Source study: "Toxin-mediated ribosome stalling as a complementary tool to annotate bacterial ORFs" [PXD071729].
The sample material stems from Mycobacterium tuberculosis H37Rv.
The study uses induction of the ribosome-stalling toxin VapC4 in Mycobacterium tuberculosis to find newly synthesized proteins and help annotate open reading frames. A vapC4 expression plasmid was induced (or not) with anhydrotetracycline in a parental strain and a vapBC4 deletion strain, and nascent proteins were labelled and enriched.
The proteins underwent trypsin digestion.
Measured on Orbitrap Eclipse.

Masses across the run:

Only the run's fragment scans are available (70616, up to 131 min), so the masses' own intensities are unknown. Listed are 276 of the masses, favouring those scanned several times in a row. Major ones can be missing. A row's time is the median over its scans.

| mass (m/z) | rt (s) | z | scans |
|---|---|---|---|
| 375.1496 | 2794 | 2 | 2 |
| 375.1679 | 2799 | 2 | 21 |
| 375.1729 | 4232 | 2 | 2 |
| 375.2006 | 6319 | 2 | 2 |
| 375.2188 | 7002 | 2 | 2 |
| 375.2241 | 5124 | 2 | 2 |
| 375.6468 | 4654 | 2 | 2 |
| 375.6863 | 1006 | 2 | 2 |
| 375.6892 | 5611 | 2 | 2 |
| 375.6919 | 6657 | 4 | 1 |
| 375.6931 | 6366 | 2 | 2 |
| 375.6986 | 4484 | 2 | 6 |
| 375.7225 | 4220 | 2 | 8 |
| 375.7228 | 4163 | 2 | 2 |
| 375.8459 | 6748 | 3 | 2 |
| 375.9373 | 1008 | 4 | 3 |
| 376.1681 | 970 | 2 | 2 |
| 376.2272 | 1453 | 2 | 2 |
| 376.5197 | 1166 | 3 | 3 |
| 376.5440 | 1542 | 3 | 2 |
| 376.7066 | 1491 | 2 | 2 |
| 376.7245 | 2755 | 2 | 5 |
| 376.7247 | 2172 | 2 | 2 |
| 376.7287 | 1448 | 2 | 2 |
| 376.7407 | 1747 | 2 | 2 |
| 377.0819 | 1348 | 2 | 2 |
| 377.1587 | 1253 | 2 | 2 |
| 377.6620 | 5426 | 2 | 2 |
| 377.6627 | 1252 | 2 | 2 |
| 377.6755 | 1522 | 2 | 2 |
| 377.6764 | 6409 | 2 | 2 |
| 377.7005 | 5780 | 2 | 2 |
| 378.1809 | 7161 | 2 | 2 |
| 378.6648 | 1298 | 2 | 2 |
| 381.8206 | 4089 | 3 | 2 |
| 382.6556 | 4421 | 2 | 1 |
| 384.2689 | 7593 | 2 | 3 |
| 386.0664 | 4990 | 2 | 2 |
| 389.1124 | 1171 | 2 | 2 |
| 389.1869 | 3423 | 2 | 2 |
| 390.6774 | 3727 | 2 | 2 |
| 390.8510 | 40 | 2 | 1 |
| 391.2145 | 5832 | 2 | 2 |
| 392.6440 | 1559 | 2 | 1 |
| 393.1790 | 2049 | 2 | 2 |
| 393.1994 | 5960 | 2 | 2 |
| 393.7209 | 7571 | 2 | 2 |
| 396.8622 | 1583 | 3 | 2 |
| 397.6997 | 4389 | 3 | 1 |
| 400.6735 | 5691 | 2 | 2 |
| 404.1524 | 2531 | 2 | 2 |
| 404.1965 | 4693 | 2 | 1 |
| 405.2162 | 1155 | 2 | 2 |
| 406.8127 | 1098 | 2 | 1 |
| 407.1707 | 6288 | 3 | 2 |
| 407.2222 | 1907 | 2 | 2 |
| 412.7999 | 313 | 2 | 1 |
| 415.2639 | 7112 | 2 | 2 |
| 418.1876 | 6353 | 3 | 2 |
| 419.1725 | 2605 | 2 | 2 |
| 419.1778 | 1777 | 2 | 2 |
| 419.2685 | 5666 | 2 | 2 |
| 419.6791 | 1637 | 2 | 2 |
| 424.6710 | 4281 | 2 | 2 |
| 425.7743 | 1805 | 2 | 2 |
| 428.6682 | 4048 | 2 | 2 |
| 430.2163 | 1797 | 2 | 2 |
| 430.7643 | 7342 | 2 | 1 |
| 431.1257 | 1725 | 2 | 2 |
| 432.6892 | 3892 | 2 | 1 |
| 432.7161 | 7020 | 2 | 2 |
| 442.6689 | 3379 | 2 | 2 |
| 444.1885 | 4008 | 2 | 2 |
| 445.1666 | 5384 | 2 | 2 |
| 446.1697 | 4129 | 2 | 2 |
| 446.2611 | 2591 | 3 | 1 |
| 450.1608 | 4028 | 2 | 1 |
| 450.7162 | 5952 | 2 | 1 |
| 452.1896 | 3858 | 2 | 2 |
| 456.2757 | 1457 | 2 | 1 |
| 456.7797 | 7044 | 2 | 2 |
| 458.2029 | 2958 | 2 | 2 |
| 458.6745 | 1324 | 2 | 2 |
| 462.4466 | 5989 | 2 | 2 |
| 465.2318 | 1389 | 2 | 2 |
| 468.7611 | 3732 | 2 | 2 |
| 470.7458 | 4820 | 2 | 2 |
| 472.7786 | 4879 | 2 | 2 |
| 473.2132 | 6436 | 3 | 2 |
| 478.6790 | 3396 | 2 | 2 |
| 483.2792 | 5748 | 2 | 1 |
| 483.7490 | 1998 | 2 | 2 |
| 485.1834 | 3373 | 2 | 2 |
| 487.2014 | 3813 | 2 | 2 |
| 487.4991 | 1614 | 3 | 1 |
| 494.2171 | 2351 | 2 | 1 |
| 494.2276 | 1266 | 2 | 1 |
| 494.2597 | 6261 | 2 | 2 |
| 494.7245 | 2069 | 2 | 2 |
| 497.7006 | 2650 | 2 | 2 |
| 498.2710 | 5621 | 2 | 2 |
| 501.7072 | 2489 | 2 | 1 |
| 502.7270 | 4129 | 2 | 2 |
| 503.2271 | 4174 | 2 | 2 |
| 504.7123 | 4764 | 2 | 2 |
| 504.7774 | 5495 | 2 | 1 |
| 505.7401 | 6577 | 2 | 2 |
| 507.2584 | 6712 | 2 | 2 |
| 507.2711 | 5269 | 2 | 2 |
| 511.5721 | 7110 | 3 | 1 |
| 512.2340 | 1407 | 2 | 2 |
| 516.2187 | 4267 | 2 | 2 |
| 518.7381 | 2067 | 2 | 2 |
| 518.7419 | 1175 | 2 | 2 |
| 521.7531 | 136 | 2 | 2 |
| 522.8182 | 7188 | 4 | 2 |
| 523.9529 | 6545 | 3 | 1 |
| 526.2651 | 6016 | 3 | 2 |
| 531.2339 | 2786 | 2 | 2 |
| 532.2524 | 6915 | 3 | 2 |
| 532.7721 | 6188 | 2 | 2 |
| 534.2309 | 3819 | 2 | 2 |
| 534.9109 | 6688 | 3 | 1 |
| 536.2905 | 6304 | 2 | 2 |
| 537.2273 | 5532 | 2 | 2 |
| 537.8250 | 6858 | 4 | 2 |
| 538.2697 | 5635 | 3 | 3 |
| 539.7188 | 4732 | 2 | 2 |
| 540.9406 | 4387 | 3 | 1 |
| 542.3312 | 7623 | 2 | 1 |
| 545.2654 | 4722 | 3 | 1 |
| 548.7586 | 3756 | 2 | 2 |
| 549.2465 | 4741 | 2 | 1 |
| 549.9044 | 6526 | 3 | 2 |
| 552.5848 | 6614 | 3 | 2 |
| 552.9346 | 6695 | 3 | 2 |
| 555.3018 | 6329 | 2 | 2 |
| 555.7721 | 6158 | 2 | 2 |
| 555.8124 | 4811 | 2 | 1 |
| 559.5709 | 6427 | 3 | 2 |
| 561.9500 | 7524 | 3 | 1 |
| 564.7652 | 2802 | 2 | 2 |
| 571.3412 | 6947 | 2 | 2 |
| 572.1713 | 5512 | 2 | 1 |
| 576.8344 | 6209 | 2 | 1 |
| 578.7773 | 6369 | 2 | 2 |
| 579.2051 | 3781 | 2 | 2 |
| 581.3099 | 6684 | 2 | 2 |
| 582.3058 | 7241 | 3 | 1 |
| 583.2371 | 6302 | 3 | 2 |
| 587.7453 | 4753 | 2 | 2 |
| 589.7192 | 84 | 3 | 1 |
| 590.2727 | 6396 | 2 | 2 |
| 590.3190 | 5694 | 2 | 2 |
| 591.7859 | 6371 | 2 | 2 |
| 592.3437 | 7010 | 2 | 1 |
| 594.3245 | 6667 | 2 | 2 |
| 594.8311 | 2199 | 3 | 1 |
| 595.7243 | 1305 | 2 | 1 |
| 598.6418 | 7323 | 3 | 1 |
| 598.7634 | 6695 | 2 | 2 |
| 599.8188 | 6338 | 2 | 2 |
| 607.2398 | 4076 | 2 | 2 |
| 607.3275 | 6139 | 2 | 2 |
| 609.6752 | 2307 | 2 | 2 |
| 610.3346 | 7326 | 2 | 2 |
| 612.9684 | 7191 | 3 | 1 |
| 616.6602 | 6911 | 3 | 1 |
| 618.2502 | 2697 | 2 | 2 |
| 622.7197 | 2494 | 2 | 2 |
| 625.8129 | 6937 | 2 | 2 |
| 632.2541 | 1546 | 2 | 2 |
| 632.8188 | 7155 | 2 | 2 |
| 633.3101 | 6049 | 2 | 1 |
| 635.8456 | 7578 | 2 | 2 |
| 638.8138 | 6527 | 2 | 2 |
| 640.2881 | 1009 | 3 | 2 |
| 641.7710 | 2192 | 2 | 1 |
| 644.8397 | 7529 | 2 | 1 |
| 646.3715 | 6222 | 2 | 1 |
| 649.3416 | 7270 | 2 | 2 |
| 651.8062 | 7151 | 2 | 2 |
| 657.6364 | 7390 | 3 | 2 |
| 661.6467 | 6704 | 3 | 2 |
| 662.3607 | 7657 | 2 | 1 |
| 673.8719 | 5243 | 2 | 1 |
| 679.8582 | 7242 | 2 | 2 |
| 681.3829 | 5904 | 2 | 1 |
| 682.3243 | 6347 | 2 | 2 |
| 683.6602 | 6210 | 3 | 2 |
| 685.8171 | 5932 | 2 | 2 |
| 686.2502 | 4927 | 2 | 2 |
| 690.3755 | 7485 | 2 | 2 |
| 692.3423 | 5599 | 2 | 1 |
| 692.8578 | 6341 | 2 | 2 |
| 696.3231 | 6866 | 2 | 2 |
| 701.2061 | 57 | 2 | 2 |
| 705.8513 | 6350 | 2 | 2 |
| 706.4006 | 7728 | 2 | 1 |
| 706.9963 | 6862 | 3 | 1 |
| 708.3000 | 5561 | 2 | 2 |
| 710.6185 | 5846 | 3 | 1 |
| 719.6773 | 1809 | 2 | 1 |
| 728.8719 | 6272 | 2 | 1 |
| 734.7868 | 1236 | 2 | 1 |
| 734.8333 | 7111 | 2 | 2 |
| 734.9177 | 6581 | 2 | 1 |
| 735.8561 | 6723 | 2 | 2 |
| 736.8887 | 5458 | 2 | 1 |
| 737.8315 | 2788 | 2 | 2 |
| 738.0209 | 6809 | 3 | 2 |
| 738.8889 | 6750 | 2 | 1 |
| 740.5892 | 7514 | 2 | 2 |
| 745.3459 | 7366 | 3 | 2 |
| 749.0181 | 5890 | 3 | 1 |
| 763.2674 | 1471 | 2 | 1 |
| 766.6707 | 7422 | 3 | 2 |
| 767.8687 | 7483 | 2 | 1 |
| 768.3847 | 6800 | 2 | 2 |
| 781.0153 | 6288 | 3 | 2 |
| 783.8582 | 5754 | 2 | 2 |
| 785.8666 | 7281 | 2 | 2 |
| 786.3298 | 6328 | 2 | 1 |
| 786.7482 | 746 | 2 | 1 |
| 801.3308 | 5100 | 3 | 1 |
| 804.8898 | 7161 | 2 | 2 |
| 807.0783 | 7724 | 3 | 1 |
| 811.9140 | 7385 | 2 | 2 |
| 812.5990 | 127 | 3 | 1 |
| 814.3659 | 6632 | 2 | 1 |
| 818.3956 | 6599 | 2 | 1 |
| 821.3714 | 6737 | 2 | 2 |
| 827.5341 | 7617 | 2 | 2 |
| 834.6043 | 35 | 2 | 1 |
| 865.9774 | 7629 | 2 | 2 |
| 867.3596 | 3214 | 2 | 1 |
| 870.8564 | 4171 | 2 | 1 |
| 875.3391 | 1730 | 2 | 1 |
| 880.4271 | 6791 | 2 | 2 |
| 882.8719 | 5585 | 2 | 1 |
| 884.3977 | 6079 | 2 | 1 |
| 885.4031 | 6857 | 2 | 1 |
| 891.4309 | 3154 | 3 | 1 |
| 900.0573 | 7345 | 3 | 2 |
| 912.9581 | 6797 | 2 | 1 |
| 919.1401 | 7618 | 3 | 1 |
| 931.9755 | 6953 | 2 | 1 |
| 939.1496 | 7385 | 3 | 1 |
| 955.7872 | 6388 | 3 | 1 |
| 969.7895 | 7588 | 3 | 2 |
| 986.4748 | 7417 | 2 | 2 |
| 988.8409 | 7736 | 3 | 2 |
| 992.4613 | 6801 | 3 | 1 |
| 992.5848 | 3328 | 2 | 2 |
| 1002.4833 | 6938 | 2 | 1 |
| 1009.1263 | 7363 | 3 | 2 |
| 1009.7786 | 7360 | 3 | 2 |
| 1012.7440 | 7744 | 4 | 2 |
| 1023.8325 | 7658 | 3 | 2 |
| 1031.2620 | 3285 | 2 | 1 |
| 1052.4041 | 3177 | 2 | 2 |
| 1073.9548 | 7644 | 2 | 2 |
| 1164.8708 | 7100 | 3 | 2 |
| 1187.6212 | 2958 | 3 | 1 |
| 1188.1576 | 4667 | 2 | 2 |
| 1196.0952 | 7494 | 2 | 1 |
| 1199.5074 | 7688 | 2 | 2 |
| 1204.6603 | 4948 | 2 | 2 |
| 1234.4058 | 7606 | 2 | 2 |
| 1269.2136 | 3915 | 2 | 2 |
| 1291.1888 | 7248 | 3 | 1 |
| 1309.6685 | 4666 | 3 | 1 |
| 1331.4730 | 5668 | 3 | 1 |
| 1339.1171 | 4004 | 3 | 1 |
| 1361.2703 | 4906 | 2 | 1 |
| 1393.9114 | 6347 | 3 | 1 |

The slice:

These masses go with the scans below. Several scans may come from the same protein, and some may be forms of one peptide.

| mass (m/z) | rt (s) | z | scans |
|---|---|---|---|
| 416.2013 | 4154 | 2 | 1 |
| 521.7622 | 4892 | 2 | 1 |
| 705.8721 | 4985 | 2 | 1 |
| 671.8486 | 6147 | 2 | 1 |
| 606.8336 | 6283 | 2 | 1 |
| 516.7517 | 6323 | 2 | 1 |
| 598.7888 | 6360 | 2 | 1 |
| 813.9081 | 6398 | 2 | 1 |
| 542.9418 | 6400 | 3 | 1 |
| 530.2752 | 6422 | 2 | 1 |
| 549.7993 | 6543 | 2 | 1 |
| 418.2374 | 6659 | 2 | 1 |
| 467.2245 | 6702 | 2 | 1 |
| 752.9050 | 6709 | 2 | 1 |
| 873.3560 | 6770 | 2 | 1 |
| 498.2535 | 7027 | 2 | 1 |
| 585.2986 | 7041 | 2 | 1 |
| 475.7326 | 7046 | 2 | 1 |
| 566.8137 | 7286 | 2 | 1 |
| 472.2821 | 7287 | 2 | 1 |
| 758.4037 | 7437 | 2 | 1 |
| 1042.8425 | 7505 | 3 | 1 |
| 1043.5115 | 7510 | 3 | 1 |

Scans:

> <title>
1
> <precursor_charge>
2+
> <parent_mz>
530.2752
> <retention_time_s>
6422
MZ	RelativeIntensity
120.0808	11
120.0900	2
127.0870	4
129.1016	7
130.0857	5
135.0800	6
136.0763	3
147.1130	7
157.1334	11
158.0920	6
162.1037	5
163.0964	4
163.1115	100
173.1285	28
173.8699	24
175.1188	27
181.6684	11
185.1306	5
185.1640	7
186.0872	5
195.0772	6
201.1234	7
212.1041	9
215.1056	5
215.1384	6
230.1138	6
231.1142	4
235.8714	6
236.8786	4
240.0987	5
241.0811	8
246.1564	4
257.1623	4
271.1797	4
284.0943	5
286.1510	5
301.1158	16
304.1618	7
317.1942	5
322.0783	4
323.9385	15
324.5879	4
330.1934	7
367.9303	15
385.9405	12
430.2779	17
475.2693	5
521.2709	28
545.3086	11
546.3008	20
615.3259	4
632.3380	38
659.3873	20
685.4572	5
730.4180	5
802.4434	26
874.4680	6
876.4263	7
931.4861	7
Candidate sequences:
* QEGLSDLAAR: 99%
From: ESX-1 secretion system protein EccCa1 (eccCa1, P9WNB3)
Assigned peaks: y1-17 158.0920 | y1 175.1188 | a2 230.1138 | b2-18 240.0987 | b2-17 241.0811 | y2 246.1564 | y3 317.1942 | y4 430.2779 | precursor-18^2 521.2709 | y5 545.3086 | y6 632.3380 | y8 802.4434 | y9 931.4861

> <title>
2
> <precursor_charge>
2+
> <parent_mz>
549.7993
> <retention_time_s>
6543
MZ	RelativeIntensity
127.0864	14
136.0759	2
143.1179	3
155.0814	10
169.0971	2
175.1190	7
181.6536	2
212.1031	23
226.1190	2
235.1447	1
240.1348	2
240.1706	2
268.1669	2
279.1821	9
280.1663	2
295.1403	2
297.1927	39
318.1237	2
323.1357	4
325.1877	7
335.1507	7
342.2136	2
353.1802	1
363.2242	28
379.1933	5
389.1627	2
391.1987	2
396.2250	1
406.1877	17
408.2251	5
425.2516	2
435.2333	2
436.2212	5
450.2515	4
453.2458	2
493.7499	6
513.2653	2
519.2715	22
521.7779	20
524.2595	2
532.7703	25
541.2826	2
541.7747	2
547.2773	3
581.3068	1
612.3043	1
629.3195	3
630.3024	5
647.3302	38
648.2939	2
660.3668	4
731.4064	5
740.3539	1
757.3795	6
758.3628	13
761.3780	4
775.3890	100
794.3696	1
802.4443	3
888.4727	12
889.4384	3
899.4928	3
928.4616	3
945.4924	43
Candidate sequences:
* AGAPAALADSVR: 90%
From: Probable monoacyl phosphatidylinositol tetramannoside-binding protein LpqW (lpqW, P9WGU7)
Assigned peaks: y1 175.1190 | y9^2 450.2515 | precursor-17^2 541.2826 | y5 547.2773 | y6 660.3668 | y7 731.4064 | y8 802.4443 | y9 899.4928
Likely co-fragmented peptide: GPGIQQLAC(+57.02)R, charge 2, m/z 550.29; its peaks: b2 155.0814 | b3 212.1031 | b4 325.1877 | y2 335.1507 | y3 406.1877 | b5 453.2458 | y4 519.2715 | b6 581.3068 | y5 647.3302 | y6 775.3890 | y7 888.4727 | y8 945.4924

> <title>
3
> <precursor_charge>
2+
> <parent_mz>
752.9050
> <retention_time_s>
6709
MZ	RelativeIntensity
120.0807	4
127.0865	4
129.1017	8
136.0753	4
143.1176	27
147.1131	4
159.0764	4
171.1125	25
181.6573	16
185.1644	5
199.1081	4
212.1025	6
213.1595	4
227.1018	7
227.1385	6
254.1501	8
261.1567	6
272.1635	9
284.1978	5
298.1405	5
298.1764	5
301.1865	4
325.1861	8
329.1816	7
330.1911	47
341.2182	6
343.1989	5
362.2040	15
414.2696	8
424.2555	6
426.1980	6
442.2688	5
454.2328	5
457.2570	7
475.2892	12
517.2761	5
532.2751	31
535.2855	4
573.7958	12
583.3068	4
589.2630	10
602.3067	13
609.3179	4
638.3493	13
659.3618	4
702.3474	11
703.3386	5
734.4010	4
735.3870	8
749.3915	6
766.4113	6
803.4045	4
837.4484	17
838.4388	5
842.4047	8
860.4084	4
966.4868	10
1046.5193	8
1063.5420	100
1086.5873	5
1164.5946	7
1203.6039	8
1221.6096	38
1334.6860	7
Candidate sequences:
* AVIGTPEAQYITNK: 99%
From: ESX-1 secretion system protein EccCa1 (eccCa1, P9WNB3)
Assigned peaks: y1-18 129.1017 | imm. Y 136.0753 | a2 143.1176 | y1 147.1131 | int. GT 159.0764 | b2 171.1125 | int. VI-28 185.1644 | int. TP 199.1081 | int. VI 213.1595 | int. PE 227.1018 | int. IGT-18 254.1501 | y2 261.1567 | int. IGT 272.1635 | b3 284.1978 | int. PEA 298.1405 | int. ITN 329.1816 | b4 341.2182 | y3 362.2040 | a5 414.2696 | b5-18 424.2555 | int. PEAQ 426.1980 | b5 442.2688 | y4 475.2892 | y9^2 532.2751 | y10-18^2 573.7958 | int. PEAQY 589.2630 | y11-18^2 602.3067 | y5 638.3493 | int. PEAQYI 702.3474 | y6-17 749.3915 | y6 766.4113 | y7 837.4484 | y8 966.4868 | y9-17 1046.5193 | y9 1063.5420 | y10 1164.5946 | y11-18 1203.6039 | y11 1221.6096 | y12 1334.6860

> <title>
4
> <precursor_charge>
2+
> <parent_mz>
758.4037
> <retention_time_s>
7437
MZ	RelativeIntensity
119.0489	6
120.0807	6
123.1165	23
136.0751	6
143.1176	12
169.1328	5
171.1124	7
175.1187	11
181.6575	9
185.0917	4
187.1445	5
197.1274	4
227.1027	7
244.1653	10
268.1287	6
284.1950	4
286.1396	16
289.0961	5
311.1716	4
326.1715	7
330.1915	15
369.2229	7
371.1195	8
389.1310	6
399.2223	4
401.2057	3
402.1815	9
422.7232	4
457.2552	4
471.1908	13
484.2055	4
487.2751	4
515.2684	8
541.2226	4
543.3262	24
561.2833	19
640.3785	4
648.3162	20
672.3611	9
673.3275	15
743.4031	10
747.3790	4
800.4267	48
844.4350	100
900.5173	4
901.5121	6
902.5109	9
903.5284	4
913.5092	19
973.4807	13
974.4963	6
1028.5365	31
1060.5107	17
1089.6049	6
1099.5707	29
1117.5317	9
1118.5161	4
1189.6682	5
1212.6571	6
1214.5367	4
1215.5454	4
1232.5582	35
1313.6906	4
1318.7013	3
Candidate sequences:
* TTTLADLGAEPSAIR: 99%
From: Putative S-adenosyl-L-methionine-dependent methyltransferase Rv1729c (Rv1729c, P9WFH9)
Assigned peaks: int. LG-28 143.1176 | int. LG 171.1124 | y1 175.1187 | b2-18 185.0917 | int. EP 227.1027 | b3-18 286.1396 | b4-18 399.2223 | y9^2 457.2552 | y5 543.3262 | y6 672.3611 | y7 743.4031 | y8 800.4267 | b9 844.4350 | y9 913.5092 | b10 973.4807 | y10 1028.5365 | y11 1099.5707 | y12 1212.6571

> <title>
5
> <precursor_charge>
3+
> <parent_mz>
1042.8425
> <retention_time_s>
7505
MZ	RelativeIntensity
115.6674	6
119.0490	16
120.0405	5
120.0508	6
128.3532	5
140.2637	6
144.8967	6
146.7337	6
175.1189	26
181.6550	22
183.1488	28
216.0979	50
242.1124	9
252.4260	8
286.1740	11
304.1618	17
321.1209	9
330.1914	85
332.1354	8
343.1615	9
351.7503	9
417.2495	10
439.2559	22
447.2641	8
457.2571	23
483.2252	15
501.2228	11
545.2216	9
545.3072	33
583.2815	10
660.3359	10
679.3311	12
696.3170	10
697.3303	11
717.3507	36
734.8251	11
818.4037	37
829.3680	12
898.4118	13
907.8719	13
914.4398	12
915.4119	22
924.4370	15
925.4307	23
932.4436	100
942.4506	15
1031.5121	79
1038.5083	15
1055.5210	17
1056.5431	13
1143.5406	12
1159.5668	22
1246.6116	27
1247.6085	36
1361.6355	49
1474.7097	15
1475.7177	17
Candidate sequences:
* TNIGDVNDIIENSGPILDSQVNTGDQIER: 99%
From: Mce-family protein Mce1F (mce1F, L0T2W6)
Assigned peaks: y1 175.1189 | b2 216.0979 | int. SGP 242.1124 | y2 304.1618 | int. NDI 343.1615 | y3 417.2495 | int. PILD 439.2559 | b5-18 483.2252 | b5 501.2228 | y4 545.3072 | b6-17 583.2815 | y5 660.3359 | y6 717.3507 | y7 818.4037 | b8 829.3680 | y8-18 914.4398 | y8-17 915.4119 | b9-18 924.4370 | b9-17 925.4307 | y8 932.4436 | b9 942.4506 | y9 1031.5121 | b10-17 1038.5083 | b10 1055.5210 | y10 1159.5668 | y11 1246.6116 | y11+i 1247.6085 | y12 1361.6355 | y13 1474.7097 | y13+i 1475.7177

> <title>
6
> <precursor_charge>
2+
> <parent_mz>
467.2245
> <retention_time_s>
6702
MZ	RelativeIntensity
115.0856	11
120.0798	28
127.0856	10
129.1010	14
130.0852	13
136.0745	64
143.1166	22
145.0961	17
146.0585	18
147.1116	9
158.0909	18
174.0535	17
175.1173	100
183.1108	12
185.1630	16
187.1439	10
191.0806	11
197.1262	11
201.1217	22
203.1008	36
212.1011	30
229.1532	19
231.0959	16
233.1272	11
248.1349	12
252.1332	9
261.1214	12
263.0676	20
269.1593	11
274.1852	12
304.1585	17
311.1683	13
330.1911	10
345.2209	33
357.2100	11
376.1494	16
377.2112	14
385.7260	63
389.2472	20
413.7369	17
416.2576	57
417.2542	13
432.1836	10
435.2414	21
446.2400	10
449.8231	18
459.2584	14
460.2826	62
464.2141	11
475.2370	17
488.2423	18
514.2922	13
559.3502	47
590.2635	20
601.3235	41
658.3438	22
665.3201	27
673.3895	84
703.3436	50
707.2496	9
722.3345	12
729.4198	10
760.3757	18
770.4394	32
Candidate sequences:
* TEIDNWR: 95%
From: Glucose-6-phosphate 1-dehydrogenase 1 (zwf1, P9WN71)
Assigned peaks: y1-17 158.0909 | y1 175.1173 | a2 203.1008 | b2 231.0959 | y3 475.2370 | y4 590.2635 | y5 703.3436

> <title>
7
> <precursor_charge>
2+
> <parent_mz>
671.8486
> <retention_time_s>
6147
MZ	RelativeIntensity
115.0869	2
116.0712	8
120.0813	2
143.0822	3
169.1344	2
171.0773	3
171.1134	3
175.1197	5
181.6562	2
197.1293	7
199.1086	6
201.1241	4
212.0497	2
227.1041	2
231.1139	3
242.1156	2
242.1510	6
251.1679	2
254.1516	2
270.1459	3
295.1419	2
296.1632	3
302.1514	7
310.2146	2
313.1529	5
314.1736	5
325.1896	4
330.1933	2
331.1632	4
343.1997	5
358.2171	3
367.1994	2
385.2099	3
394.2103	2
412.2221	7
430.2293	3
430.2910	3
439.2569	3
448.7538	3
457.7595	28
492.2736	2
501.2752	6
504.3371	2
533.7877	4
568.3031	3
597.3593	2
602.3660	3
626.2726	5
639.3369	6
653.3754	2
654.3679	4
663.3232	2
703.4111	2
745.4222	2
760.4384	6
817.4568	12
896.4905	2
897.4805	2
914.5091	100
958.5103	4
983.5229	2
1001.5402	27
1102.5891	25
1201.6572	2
Candidate sequences:
* FTAAPVLEEAPTP: 90%
From: ESX-1 secretion system protein EccCa1 (eccCa1, P9WNB3)
Assigned peaks: y1 116.0712 | imm. F 120.0813 | y2-18 199.1086 | b2-18 231.1139 | y3-18 296.1632 | b3-18 302.1514 | y3 314.1736 | y4-18 367.1994 | y4 385.2099 | precursor-17^2 663.3232
Likely co-fragmented peptide: AAVTSPGGTTAAALR, charge 2, m/z 672.37; its peaks: b2 143.0822 | y1 175.1197 | b3 242.1510 | b4 343.1997 | b5 430.2293 | y6 602.3660 | y7 703.4111 | y9 817.4568 | y10 914.5091 | y11 1001.5402 | y12 1102.5891 | y13 1201.6572

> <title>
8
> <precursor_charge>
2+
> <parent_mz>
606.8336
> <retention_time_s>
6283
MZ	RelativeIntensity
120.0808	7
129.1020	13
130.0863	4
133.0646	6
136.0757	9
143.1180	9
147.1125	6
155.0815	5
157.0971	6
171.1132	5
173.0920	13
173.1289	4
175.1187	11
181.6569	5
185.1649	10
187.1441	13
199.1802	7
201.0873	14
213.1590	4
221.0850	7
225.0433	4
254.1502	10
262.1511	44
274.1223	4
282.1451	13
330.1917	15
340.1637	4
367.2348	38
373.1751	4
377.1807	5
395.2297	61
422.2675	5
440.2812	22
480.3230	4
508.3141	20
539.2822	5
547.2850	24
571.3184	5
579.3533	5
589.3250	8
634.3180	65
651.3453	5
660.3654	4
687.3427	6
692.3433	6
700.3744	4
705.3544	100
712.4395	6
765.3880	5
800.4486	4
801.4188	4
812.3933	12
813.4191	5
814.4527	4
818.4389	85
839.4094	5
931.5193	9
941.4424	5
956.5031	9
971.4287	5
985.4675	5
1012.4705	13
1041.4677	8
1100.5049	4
Candidate sequences:
* (-17.03)-QVAILASGLDSR: 99%
From: Putative S-adenosyl-L-methionine-dependent methyltransferase Rv1729c (Rv1729c, P9WFH9)
Assigned peaks: int. VA-28 143.1180 | int. VA 171.1132 | y1 175.1187 | a3 254.1502 | y2 262.1511 | b3 282.1451 | a4 367.2348 | int. SGLD 373.1751 | y3 377.1807 | b4 395.2297 | a5 480.3230 | b5 508.3141 | y5 547.2850 | b6 579.3533 | y6 634.3180 | y7-18 687.3427 | y7 705.3544 | y8-17 801.4188 | y8 818.4389 | y9 931.5193

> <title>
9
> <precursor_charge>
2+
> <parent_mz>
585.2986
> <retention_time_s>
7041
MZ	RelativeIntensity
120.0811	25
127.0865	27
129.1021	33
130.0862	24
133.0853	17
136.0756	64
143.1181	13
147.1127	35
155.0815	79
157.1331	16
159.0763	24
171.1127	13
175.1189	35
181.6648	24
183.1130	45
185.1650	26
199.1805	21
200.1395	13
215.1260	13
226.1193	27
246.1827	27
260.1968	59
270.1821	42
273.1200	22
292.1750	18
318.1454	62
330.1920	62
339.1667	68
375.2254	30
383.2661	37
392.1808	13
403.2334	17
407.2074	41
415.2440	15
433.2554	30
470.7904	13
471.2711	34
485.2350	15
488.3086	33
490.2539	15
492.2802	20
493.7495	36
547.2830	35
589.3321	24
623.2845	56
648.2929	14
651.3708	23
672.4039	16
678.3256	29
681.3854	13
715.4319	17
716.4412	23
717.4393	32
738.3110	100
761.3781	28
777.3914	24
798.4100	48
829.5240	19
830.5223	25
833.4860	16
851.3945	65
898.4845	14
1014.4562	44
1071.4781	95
Candidate sequences:
* TGNVM(+15.99)YLDIK: 99%
From: ESX-1 secretion system protein EccCa1 (eccCa1, P9WNB3)
Assigned peaks: y1-18 129.1021 | y1-17 130.0862 | imm. Y 136.0756 | y1 147.1127 | b2 159.0763 | y2 260.1968 | b3 273.1200 | y3 375.2254 | y4 488.3086 | y5 651.3708 | y6 798.4100
Likely co-fragmented peptide: YDIVMPTSSR, charge 2, m/z 584.79; its peaks: y1 175.1189 | b3 392.1808 | y5 547.2830 | y6 678.3256 | y7 777.3914

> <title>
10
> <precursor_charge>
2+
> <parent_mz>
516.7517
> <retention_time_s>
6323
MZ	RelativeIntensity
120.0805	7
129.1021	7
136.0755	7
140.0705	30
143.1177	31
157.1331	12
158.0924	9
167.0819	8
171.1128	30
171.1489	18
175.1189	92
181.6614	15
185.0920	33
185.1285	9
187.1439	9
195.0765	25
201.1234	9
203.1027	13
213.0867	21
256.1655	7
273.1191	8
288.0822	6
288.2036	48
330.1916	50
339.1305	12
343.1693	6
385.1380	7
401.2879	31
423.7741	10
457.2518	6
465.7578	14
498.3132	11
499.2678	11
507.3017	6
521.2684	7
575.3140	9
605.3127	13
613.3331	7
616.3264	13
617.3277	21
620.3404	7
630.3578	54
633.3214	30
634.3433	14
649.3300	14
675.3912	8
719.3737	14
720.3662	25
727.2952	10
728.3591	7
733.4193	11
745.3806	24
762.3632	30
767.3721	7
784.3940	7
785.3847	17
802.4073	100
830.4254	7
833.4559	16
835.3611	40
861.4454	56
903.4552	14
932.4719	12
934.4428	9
Candidate sequences:
* ETGDDNLLR: 99%
From: Probable chromosome-partitioning protein ParB (parB, P9WIJ9)
Assigned peaks: y1-17 158.0924 | y1 175.1189 | a2 203.1027 | b2-18 213.0867 | int. GDD 288.0822 | y2 288.2036 | b4-18 385.1380 | y3 401.2879 | y5-17 613.3331 | y5 630.3578 | b7-18 727.2952 | y6-17 728.3591 | y6 745.3806 | y7-18 784.3940 | y7-17 785.3847 | y7 802.4073 | y8 903.4552

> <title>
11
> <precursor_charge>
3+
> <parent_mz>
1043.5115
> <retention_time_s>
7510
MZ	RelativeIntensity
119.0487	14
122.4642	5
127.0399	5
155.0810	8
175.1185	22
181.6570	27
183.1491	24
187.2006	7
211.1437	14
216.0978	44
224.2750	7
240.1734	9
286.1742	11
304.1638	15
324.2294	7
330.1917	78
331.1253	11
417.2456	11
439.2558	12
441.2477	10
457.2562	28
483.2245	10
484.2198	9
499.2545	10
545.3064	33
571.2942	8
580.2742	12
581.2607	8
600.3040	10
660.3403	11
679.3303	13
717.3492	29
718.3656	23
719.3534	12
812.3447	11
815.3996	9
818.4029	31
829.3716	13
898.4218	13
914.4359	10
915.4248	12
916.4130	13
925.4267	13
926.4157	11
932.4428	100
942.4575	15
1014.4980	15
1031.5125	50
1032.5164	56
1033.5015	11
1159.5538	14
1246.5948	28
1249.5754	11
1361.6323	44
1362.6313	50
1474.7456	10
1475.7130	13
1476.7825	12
Candidate sequences:
* TNIGDVNDIIENSGPILDSQVNTGDQIER isolated at M+2: 90%
* TNIGDVNDIIEN(+0.98)SGPILDSQVNTGDQIER isolated at M+1: 5%
A deamidated peptide is hard to tell from a heavier isotope of the unmodified one.
From: Mce-family protein Mce1F (mce1F, L0T2W6)
Assigned peaks, assuming the first: int. GP 155.0810 | y1 175.1185 | int. PI-28 183.1491 | int. PI 211.1437 | b2 216.0978 | y2 304.1638 | int. PIL 324.2294 | int. ENS 331.1253 | y3 417.2456 | int. PILD 439.2558 | b5-18 483.2245 | y4 545.3064 | y10-18^2 571.2942 | b6 600.3040 | y5 660.3403 | y6 717.3492 | b8-17 812.3447 | y7 818.4029 | b8 829.3716 | y8-18 914.4359 | y8-17 915.4248 | b9-17 925.4267 | y8 932.4428 | b9 942.4575 | y9-17 1014.4980 | y9 1031.5125 | y9+i 1032.5164 | y10 1159.5538 | y11 1246.5948 | y12 1361.6323 | y25-17^2 1362.6313

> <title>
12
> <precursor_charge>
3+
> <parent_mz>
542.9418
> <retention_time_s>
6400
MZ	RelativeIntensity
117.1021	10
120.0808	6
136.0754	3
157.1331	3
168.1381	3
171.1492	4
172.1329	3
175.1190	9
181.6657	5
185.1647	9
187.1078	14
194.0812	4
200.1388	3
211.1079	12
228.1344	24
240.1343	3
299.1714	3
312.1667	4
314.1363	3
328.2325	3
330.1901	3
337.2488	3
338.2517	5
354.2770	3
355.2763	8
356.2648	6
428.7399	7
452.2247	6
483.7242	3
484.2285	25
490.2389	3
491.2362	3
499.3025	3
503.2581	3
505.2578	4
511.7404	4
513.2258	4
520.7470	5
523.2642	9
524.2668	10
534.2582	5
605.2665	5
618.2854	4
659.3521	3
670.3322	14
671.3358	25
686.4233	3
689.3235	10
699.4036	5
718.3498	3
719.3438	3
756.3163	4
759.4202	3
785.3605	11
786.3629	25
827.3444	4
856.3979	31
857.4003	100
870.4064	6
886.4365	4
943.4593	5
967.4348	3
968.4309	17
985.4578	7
Candidate sequences:
* GTVPSEIGPALDNSNR: 90%
From: Mce-family protein Mce1F (mce1F, L0T2W6)
Assigned peaks: y1 175.1190 | b3-18 240.1343 | y4 490.2389 | y5 605.2665 | y6 718.3498 | y8 886.4365 | y9 943.4593
Likely co-fragmented peptide: VQADFANYR, charge 2, m/z 542.27; its peaks: b2 228.1344 | b3 299.1714 | y3 452.2247 | y4 523.2642 | y5 670.3322 | y6 785.3605 | y7 856.3979

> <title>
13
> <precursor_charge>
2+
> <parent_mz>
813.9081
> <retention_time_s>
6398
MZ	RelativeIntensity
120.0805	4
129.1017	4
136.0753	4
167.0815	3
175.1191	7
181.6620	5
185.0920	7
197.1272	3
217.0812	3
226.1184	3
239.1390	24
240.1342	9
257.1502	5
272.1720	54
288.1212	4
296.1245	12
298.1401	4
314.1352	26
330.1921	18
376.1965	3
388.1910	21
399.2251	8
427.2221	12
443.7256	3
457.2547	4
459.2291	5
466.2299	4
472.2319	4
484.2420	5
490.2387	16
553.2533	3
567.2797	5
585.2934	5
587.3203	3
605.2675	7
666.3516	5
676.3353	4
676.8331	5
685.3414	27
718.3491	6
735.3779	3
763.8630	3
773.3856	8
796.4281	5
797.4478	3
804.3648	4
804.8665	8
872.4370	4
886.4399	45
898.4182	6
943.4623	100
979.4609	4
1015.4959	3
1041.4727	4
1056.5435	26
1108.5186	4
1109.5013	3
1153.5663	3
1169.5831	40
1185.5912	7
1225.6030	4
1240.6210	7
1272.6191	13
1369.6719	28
The same neutral mass as scan 12, at another charge and at about the same time. The peaks in common include scan 12's y1, y4, y5, y6, y8 and y9.
Candidate sequences:
* GTVPSEIGPALDNSNR: 99%
From: Mce-family protein Mce1F (mce1F, L0T2W6)
Assigned peaks: int. PS-18 167.0815 | y1 175.1191 | int. PS 185.0920 | int. VP 197.1272 | int. SE 217.0812 | int. GPA 226.1184 | b3-18 240.1342 | int. PSE-18 296.1245 | int. PSE 314.1352 | y3 376.1965 | int. PSEI 427.2221 | y8^2 443.7256 | y9^2 472.2319 | int. PSEIG 484.2420 | y4 490.2387 | y5 605.2675 | b7-18 666.3516 | y13-18^2 676.3353 | y13-17^2 676.8331 | y13^2 685.3414 | y6 718.3491 | y8 886.4399 | y9 943.4623 | y10 1056.5435 | y11 1185.5912 | y12 1272.6191 | y13 1369.6719

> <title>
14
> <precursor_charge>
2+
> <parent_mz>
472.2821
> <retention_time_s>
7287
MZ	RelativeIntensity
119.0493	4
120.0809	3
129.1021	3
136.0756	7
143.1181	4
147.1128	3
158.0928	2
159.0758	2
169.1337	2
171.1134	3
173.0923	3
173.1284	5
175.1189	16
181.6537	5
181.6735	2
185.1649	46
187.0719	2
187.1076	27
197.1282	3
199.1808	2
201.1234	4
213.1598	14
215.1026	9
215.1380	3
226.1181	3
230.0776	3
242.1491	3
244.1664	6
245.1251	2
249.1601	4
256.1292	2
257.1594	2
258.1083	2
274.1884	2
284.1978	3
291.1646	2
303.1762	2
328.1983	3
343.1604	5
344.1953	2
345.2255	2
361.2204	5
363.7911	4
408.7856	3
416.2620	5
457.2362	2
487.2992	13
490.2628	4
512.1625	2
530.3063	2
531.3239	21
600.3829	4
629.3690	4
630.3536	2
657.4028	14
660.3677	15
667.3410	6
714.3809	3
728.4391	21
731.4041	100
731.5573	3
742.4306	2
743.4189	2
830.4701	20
Candidate sequences:
* IVAEGLSVR: 99%
From: Probable chromosome-partitioning protein ParB (parB, P9WIJ9)
Assigned peaks: int. VA-28 143.1181 | y1-17 158.0928 | int. EG-28 159.0758 | int. VA 171.1134 | int. LS-28 173.1284 | y1 175.1189 | a2 185.1649 | int. EG 187.0719 | int. SV 187.1076 | int. LS 201.1234 | b2 213.1598 | y2-17 257.1594 | int. AEG 258.1083 | y2 274.1884 | b3 284.1978 | y3-17 344.1953 | y3 361.2204 | y5 531.3239 | y6 660.3677 | y7-17 714.3809 | y7 731.4041 | y8 830.4701
Likely co-fragmented peptide: DVAGLAAAVR, charge 2, m/z 471.77; its peaks: b2 215.1026 | b4 343.1604 | y3 345.2255 | y4 416.2620 | y5 487.2992 | y6 600.3829 | y7 657.4028 | y8 728.4391

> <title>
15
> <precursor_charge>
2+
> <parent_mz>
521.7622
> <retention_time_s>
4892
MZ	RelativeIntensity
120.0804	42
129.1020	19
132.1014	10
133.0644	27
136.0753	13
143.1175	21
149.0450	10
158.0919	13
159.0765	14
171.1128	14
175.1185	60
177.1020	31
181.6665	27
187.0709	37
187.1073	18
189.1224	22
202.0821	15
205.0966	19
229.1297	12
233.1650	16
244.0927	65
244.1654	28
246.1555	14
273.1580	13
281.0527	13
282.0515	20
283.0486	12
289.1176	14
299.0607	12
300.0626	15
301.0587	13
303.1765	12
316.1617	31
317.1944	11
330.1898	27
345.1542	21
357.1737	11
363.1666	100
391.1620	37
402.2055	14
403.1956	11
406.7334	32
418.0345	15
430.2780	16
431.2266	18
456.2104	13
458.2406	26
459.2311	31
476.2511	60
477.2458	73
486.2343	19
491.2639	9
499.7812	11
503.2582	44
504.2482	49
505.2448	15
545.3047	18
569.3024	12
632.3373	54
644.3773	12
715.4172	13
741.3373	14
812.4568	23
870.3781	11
Against scan 1, the neutral mass is about 17.03 Da lighter. Shared peaks include that scan's y1, y2, y3, y4, y5 and y6.
Candidate sequences:
* (-17.03)-QEGLSDLAAR: 90%
From: ESX-1 secretion system protein EccCa1 (eccCa1, P9WNB3)
Assigned peaks: y1-17 158.0919 | y1 175.1185 | y2-17 229.1297 | y2 246.1555 | y5^2 273.1580 | y3 317.1944 | y4 430.2780 | y5 545.3047 | y6 632.3373

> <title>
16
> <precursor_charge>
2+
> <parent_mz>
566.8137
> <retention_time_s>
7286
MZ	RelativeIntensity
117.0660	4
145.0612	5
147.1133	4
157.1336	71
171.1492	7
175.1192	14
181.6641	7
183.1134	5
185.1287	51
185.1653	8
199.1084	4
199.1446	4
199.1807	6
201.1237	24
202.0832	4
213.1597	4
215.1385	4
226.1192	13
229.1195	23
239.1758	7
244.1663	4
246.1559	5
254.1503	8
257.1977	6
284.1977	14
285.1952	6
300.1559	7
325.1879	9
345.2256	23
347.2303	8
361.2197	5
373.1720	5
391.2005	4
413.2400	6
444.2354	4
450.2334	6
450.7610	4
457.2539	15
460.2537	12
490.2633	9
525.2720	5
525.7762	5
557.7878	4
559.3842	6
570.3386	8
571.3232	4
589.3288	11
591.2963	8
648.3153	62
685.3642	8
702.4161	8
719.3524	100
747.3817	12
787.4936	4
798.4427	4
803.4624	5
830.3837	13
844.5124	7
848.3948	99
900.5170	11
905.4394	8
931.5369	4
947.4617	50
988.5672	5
Candidate sequences:
* SGGSGDLLVTVK: 90%
From: Chaperone protein DnaJ 1 (dnaJ1, P9WNV9)
Assigned peaks: a2 117.0660 | b2 145.0612 | y1 147.1133 | b3 202.0832 | y3 347.2303 | y5 559.3842 | y7 787.4936 | y8 844.5124 | y10 988.5672
Likely co-fragmented peptide: ALVEAGMDVAR, charge 2, m/z 566.29; its peaks: y1 175.1192 | b2 185.1287 | y2 246.1559 | b3 284.1977 | y3 345.2256 | b4 413.2400 | y4 460.2537 | y5 591.2963 | y6 648.3153 | y7 719.3524 | y8 848.3948 | y9 947.4617

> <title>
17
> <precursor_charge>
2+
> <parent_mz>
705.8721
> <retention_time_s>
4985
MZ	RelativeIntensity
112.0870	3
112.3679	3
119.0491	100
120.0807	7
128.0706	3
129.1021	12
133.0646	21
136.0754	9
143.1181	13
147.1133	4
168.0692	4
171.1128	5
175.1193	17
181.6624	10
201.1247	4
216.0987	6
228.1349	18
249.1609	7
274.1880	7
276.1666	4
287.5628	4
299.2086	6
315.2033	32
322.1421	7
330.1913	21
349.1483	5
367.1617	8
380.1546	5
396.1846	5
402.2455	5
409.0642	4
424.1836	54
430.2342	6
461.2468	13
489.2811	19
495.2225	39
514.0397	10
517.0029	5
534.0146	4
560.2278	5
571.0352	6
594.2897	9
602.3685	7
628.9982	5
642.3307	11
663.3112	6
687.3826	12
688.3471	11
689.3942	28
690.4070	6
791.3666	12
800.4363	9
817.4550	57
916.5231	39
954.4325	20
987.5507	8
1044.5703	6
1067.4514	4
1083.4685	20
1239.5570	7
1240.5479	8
Candidate sequences:
* (-17.03)-QPTGGAVQSLSQVR: 99%
From: D-glycerol 3-phosphate phosphatase (Rv1692, O33194)
Assigned peaks: imm. R-17 112.0870 | y1 175.1193 | int. SL 201.1247 | int. QS 216.0987 | y2 274.1880 | b4-18 349.1483 | b4 367.1617 | y3 402.2455 | b5 424.1836 | y4 489.2811 | b6 495.2225 | b7 594.2897 | y5 602.3685 | y6 689.3942 | b9-18 791.3666 | y7 817.4550 | y8 916.5231 | y9 987.5507
Likely co-fragmented peptide: AVGVEYQSDGQTR, charge 2, m/z 705.34; its peaks: b2 171.1128 | b3 228.1349 | y2 276.1666 | y4 461.2468 | y6 663.3112 | y8 954.4325 | y9 1083.4685 | y11 1239.5570

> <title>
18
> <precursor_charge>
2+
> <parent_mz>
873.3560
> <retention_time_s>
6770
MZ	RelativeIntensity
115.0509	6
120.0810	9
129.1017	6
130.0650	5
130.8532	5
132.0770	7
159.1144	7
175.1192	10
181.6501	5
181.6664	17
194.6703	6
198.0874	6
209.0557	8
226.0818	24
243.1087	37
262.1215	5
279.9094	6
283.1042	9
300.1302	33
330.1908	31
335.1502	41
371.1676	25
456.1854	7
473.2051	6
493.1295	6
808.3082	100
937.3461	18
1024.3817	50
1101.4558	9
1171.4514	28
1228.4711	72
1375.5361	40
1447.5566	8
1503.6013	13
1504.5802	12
Candidate sequences:
* NQGAFGFSEPC(+57.02)TDC(+57.02)R: 99%
From: Chaperone protein DnaJ 1 (dnaJ1, P9WNV9)
Assigned peaks: imm. F 120.0810 | y1 175.1192 | b2-17 226.0818 | b2 243.1087 | b3-17 283.1042 | b3 300.1302 | y2 335.1502 | b4 371.1676 | y6 808.3082 | y7 937.3461 | y8 1024.3817 | y9 1171.4514 | y10 1228.4711 | y11 1375.5361 | y13 1503.6013

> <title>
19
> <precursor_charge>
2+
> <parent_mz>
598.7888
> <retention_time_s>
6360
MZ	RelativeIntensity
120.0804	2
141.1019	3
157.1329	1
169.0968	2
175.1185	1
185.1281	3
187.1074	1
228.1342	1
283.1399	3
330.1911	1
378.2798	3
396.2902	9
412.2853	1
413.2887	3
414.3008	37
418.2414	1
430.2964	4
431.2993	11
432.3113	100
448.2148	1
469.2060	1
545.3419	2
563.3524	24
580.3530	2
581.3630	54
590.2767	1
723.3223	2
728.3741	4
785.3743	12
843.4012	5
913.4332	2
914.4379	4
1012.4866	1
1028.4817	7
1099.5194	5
Candidate sequences:
* PANADFYAATR: 90%
From: ESX-1 secretion system protein EccCa1 (eccCa1, P9WNB3)
Assigned peaks: imm. F 120.0804 | a2 141.1019 | b2 169.0968 | y1 175.1185 | b3 283.1399 | y4 418.2414 | b5 469.2060 | precursor-17^2 590.2767 | y6 728.3741 | y7 843.4012 | y8 914.4379 | y9 1028.4817 | y10 1099.5194

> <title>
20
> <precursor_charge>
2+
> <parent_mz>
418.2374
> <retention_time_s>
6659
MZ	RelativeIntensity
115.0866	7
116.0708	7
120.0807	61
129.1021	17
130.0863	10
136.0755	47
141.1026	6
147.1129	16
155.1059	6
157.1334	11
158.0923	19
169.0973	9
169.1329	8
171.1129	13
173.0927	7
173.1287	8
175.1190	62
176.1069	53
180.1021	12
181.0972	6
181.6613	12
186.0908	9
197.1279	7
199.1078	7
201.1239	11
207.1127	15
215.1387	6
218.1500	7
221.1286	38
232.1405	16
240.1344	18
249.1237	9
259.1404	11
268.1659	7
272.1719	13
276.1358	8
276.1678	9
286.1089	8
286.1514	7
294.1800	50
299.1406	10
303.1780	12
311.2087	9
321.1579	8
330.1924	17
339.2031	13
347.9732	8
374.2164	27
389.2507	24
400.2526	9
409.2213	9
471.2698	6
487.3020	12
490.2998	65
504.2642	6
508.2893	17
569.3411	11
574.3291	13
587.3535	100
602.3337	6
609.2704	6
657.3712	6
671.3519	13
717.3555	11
Candidate sequences:
* FTPTITR: 99%
From: ESX-1 secretion system protein EccCa1 (eccCa1, P9WNB3)
Assigned peaks: imm. F 120.0807 | y1-17 158.0923 | int. TP-28 171.1129 | y1 175.1190 | int. TP-18 181.0972 | int. TI-18 197.1279 | int. TP 199.1078 | int. TI 215.1387 | a2 221.1286 | b2 249.1237 | y2-17 259.1404 | y2 276.1678 | y5^2 294.1800 | y3 389.2507 | y4 490.2998 | y5-18 569.3411 | y5 587.3535

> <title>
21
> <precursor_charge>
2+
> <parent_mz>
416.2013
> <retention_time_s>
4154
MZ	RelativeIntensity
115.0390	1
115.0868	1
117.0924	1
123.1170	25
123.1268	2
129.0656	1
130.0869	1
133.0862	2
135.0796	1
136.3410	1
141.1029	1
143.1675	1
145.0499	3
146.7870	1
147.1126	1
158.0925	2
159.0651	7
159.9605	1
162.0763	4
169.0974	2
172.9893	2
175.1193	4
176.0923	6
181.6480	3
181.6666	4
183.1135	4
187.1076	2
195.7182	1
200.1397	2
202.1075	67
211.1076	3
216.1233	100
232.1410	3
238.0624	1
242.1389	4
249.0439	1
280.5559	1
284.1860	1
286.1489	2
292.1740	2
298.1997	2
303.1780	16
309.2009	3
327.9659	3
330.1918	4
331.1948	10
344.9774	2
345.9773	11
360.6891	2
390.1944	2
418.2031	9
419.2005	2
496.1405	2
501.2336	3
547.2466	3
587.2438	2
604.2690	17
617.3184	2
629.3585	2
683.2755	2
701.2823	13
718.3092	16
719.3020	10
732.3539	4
Candidate sequences:
* INGEDAGR: 99%
From: Biotin-dependent acyl-coenzyme A carboxylase alpha3 subunit (accA3, P96890)
Assigned peaks: y1-17 158.0925 | y1 175.1193 | a2 200.1397 | b2-17 211.1076 | y2 232.1410 | y3-17 286.1489 | y3 303.1780 | y4 418.2031 | y5 547.2466 | y6-17 587.2438 | y6 604.2690 | y7-17 701.2823 | y7 718.3092

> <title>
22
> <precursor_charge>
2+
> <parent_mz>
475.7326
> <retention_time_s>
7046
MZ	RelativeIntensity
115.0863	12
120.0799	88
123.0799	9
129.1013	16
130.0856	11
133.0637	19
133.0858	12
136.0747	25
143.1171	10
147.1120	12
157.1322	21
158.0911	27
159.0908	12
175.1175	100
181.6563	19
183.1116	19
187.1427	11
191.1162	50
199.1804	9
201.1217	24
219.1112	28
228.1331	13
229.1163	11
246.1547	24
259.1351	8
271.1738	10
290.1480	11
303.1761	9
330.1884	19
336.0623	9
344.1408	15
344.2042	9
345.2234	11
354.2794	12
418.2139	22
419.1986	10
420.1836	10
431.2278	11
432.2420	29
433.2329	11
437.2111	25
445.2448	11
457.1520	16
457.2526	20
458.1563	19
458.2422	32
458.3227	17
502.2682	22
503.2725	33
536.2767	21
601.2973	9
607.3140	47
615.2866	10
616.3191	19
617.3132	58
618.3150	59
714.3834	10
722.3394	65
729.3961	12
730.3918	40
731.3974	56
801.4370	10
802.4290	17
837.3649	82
Candidate sequences:
* IDDAVFDR: 99%
From: Glucose-6-phosphate 1-dehydrogenase 1 (zwf1, P9WN71)
Assigned peaks: imm. F 120.0799 | y1-17 158.0911 | y1 175.1175 | a2 201.1217 | b2 229.1163 | b3 344.1408 | y3-18 419.1986 | y3-17 420.1836 | y3 437.2111 | y4 536.2767 | y5 607.3140 | y6 722.3394 | y7 837.3649

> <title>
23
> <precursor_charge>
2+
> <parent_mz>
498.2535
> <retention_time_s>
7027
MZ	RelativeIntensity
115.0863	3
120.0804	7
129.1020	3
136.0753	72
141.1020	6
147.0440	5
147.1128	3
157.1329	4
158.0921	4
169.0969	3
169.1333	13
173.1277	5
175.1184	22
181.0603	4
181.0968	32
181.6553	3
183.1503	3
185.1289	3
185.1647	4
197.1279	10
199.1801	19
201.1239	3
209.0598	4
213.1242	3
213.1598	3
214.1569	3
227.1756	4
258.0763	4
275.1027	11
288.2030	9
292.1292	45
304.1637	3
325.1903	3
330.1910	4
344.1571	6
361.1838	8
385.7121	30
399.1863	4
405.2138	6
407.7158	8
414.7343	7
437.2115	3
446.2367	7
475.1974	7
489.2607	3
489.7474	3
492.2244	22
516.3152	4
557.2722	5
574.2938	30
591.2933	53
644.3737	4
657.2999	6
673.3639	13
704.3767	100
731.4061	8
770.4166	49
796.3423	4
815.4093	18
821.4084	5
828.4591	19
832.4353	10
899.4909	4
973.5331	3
Candidate sequences:
* YQIVMGER: 99%
From: Probable chromosome-partitioning protein ParB (parB, P9WIJ9)
Assigned peaks: imm. Y 136.0753 | y1-17 158.0921 | y1 175.1184 | int. IV-28 185.1647 | int. IV 213.1598 | b2-17 275.1027 | b2 292.1292 | y2 304.1637 | y3-17 344.1571 | y3 361.1838 | b3 405.2138 | y7-18^2 407.7158 | y4-17 475.1974 | y4 492.2244 | y5 591.2933 | y6 704.3767 | y7-17 815.4093 | y7 832.4353

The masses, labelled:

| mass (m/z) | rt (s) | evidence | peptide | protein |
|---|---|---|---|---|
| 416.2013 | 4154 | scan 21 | INGEDAGR | accA3 |
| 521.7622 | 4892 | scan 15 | (-17.03)-QEGLSDLAAR | eccCa1 |
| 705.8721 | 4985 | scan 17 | (-17.03)-QPTGGAVQSLSQVR | Rv1692 |
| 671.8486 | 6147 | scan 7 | FTAAPVLEEAPTP | eccCa1 |
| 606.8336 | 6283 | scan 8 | (-17.03)-QVAILASGLDSR | Rv1729c |
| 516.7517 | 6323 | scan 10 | ETGDDNLLR | parB |
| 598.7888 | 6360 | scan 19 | PANADFYAATR | eccCa1 |
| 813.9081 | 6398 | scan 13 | GTVPSEIGPALDNSNR | mce1F |
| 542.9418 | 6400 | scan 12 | GTVPSEIGPALDNSNR | mce1F |
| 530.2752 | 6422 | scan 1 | QEGLSDLAAR | eccCa1 |
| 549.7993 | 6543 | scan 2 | AGAPAALADSVR | lpqW |
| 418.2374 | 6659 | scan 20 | FTPTITR | eccCa1 |
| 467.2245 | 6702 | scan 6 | TEIDNWR | zwf1 |
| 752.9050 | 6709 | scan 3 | AVIGTPEAQYITNK | eccCa1 |
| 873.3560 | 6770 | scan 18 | NQGAFGFSEPC(+57.02)TDC(+57.02)R | dnaJ1 |
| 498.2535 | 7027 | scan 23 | YQIVMGER | parB |
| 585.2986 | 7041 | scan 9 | TGNVM(+15.99)YLDIK | eccCa1 |
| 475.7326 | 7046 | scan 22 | IDDAVFDR | zwf1 |
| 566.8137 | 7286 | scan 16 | SGGSGDLLVTVK | dnaJ1 |
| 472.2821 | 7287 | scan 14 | IVAEGLSVR | parB |
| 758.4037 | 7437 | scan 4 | TTTLADLGAEPSAIR | Rv1729c |
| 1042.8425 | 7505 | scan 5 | TNIGDVNDIIENSGPILDSQVNTGDQIER | mce1F |
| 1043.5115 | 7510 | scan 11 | TNIGDVNDIIENSGPILDSQVNTGDQIER isolated at M+2 | mce1F |

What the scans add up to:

- Scans 1, 3, 7, 9, 15, 19 and 20: 6 peptides of ESX-1 secretion system protein EccCa1 (eccCa1, P9WNB3). These scans cover residues 6-12, 150-160, 296-305, 455-464, 666-679 and 735-747 of its 747 residues.
- Scans 4 and 8: 2 peptides of Putative S-adenosyl-L-methionine-dependent methyltransferase Rv1729c (Rv1729c, P9WFH9). These scans cover residues 103-114 and 139-153 of its 312 residues.
- Scans 5, 11, 12 and 13: 2 peptides of Mce-family protein Mce1F (mce1F, L0T2W6). These scans cover residues 130-145 and 189-217 of its 515 residues.
- Scans 6 and 22: 2 peptides of Glucose-6-phosphate 1-dehydrogenase 1 (zwf1, P9WN71). These scans cover residues 70-77 and 301-307 of its 466 residues.
- Scans 10, 14 and 23: 3 peptides of Probable chromosome-partitioning protein ParB (parB, P9WIJ9). These scans cover residues 114-121, 140-148 and 241-249 of its 344 residues.
- Scans 16 and 18: 2 peptides of Chaperone protein DnaJ 1 (dnaJ1, P9WNV9). These scans cover residues 206-220 and 347-358 of its 395 residues.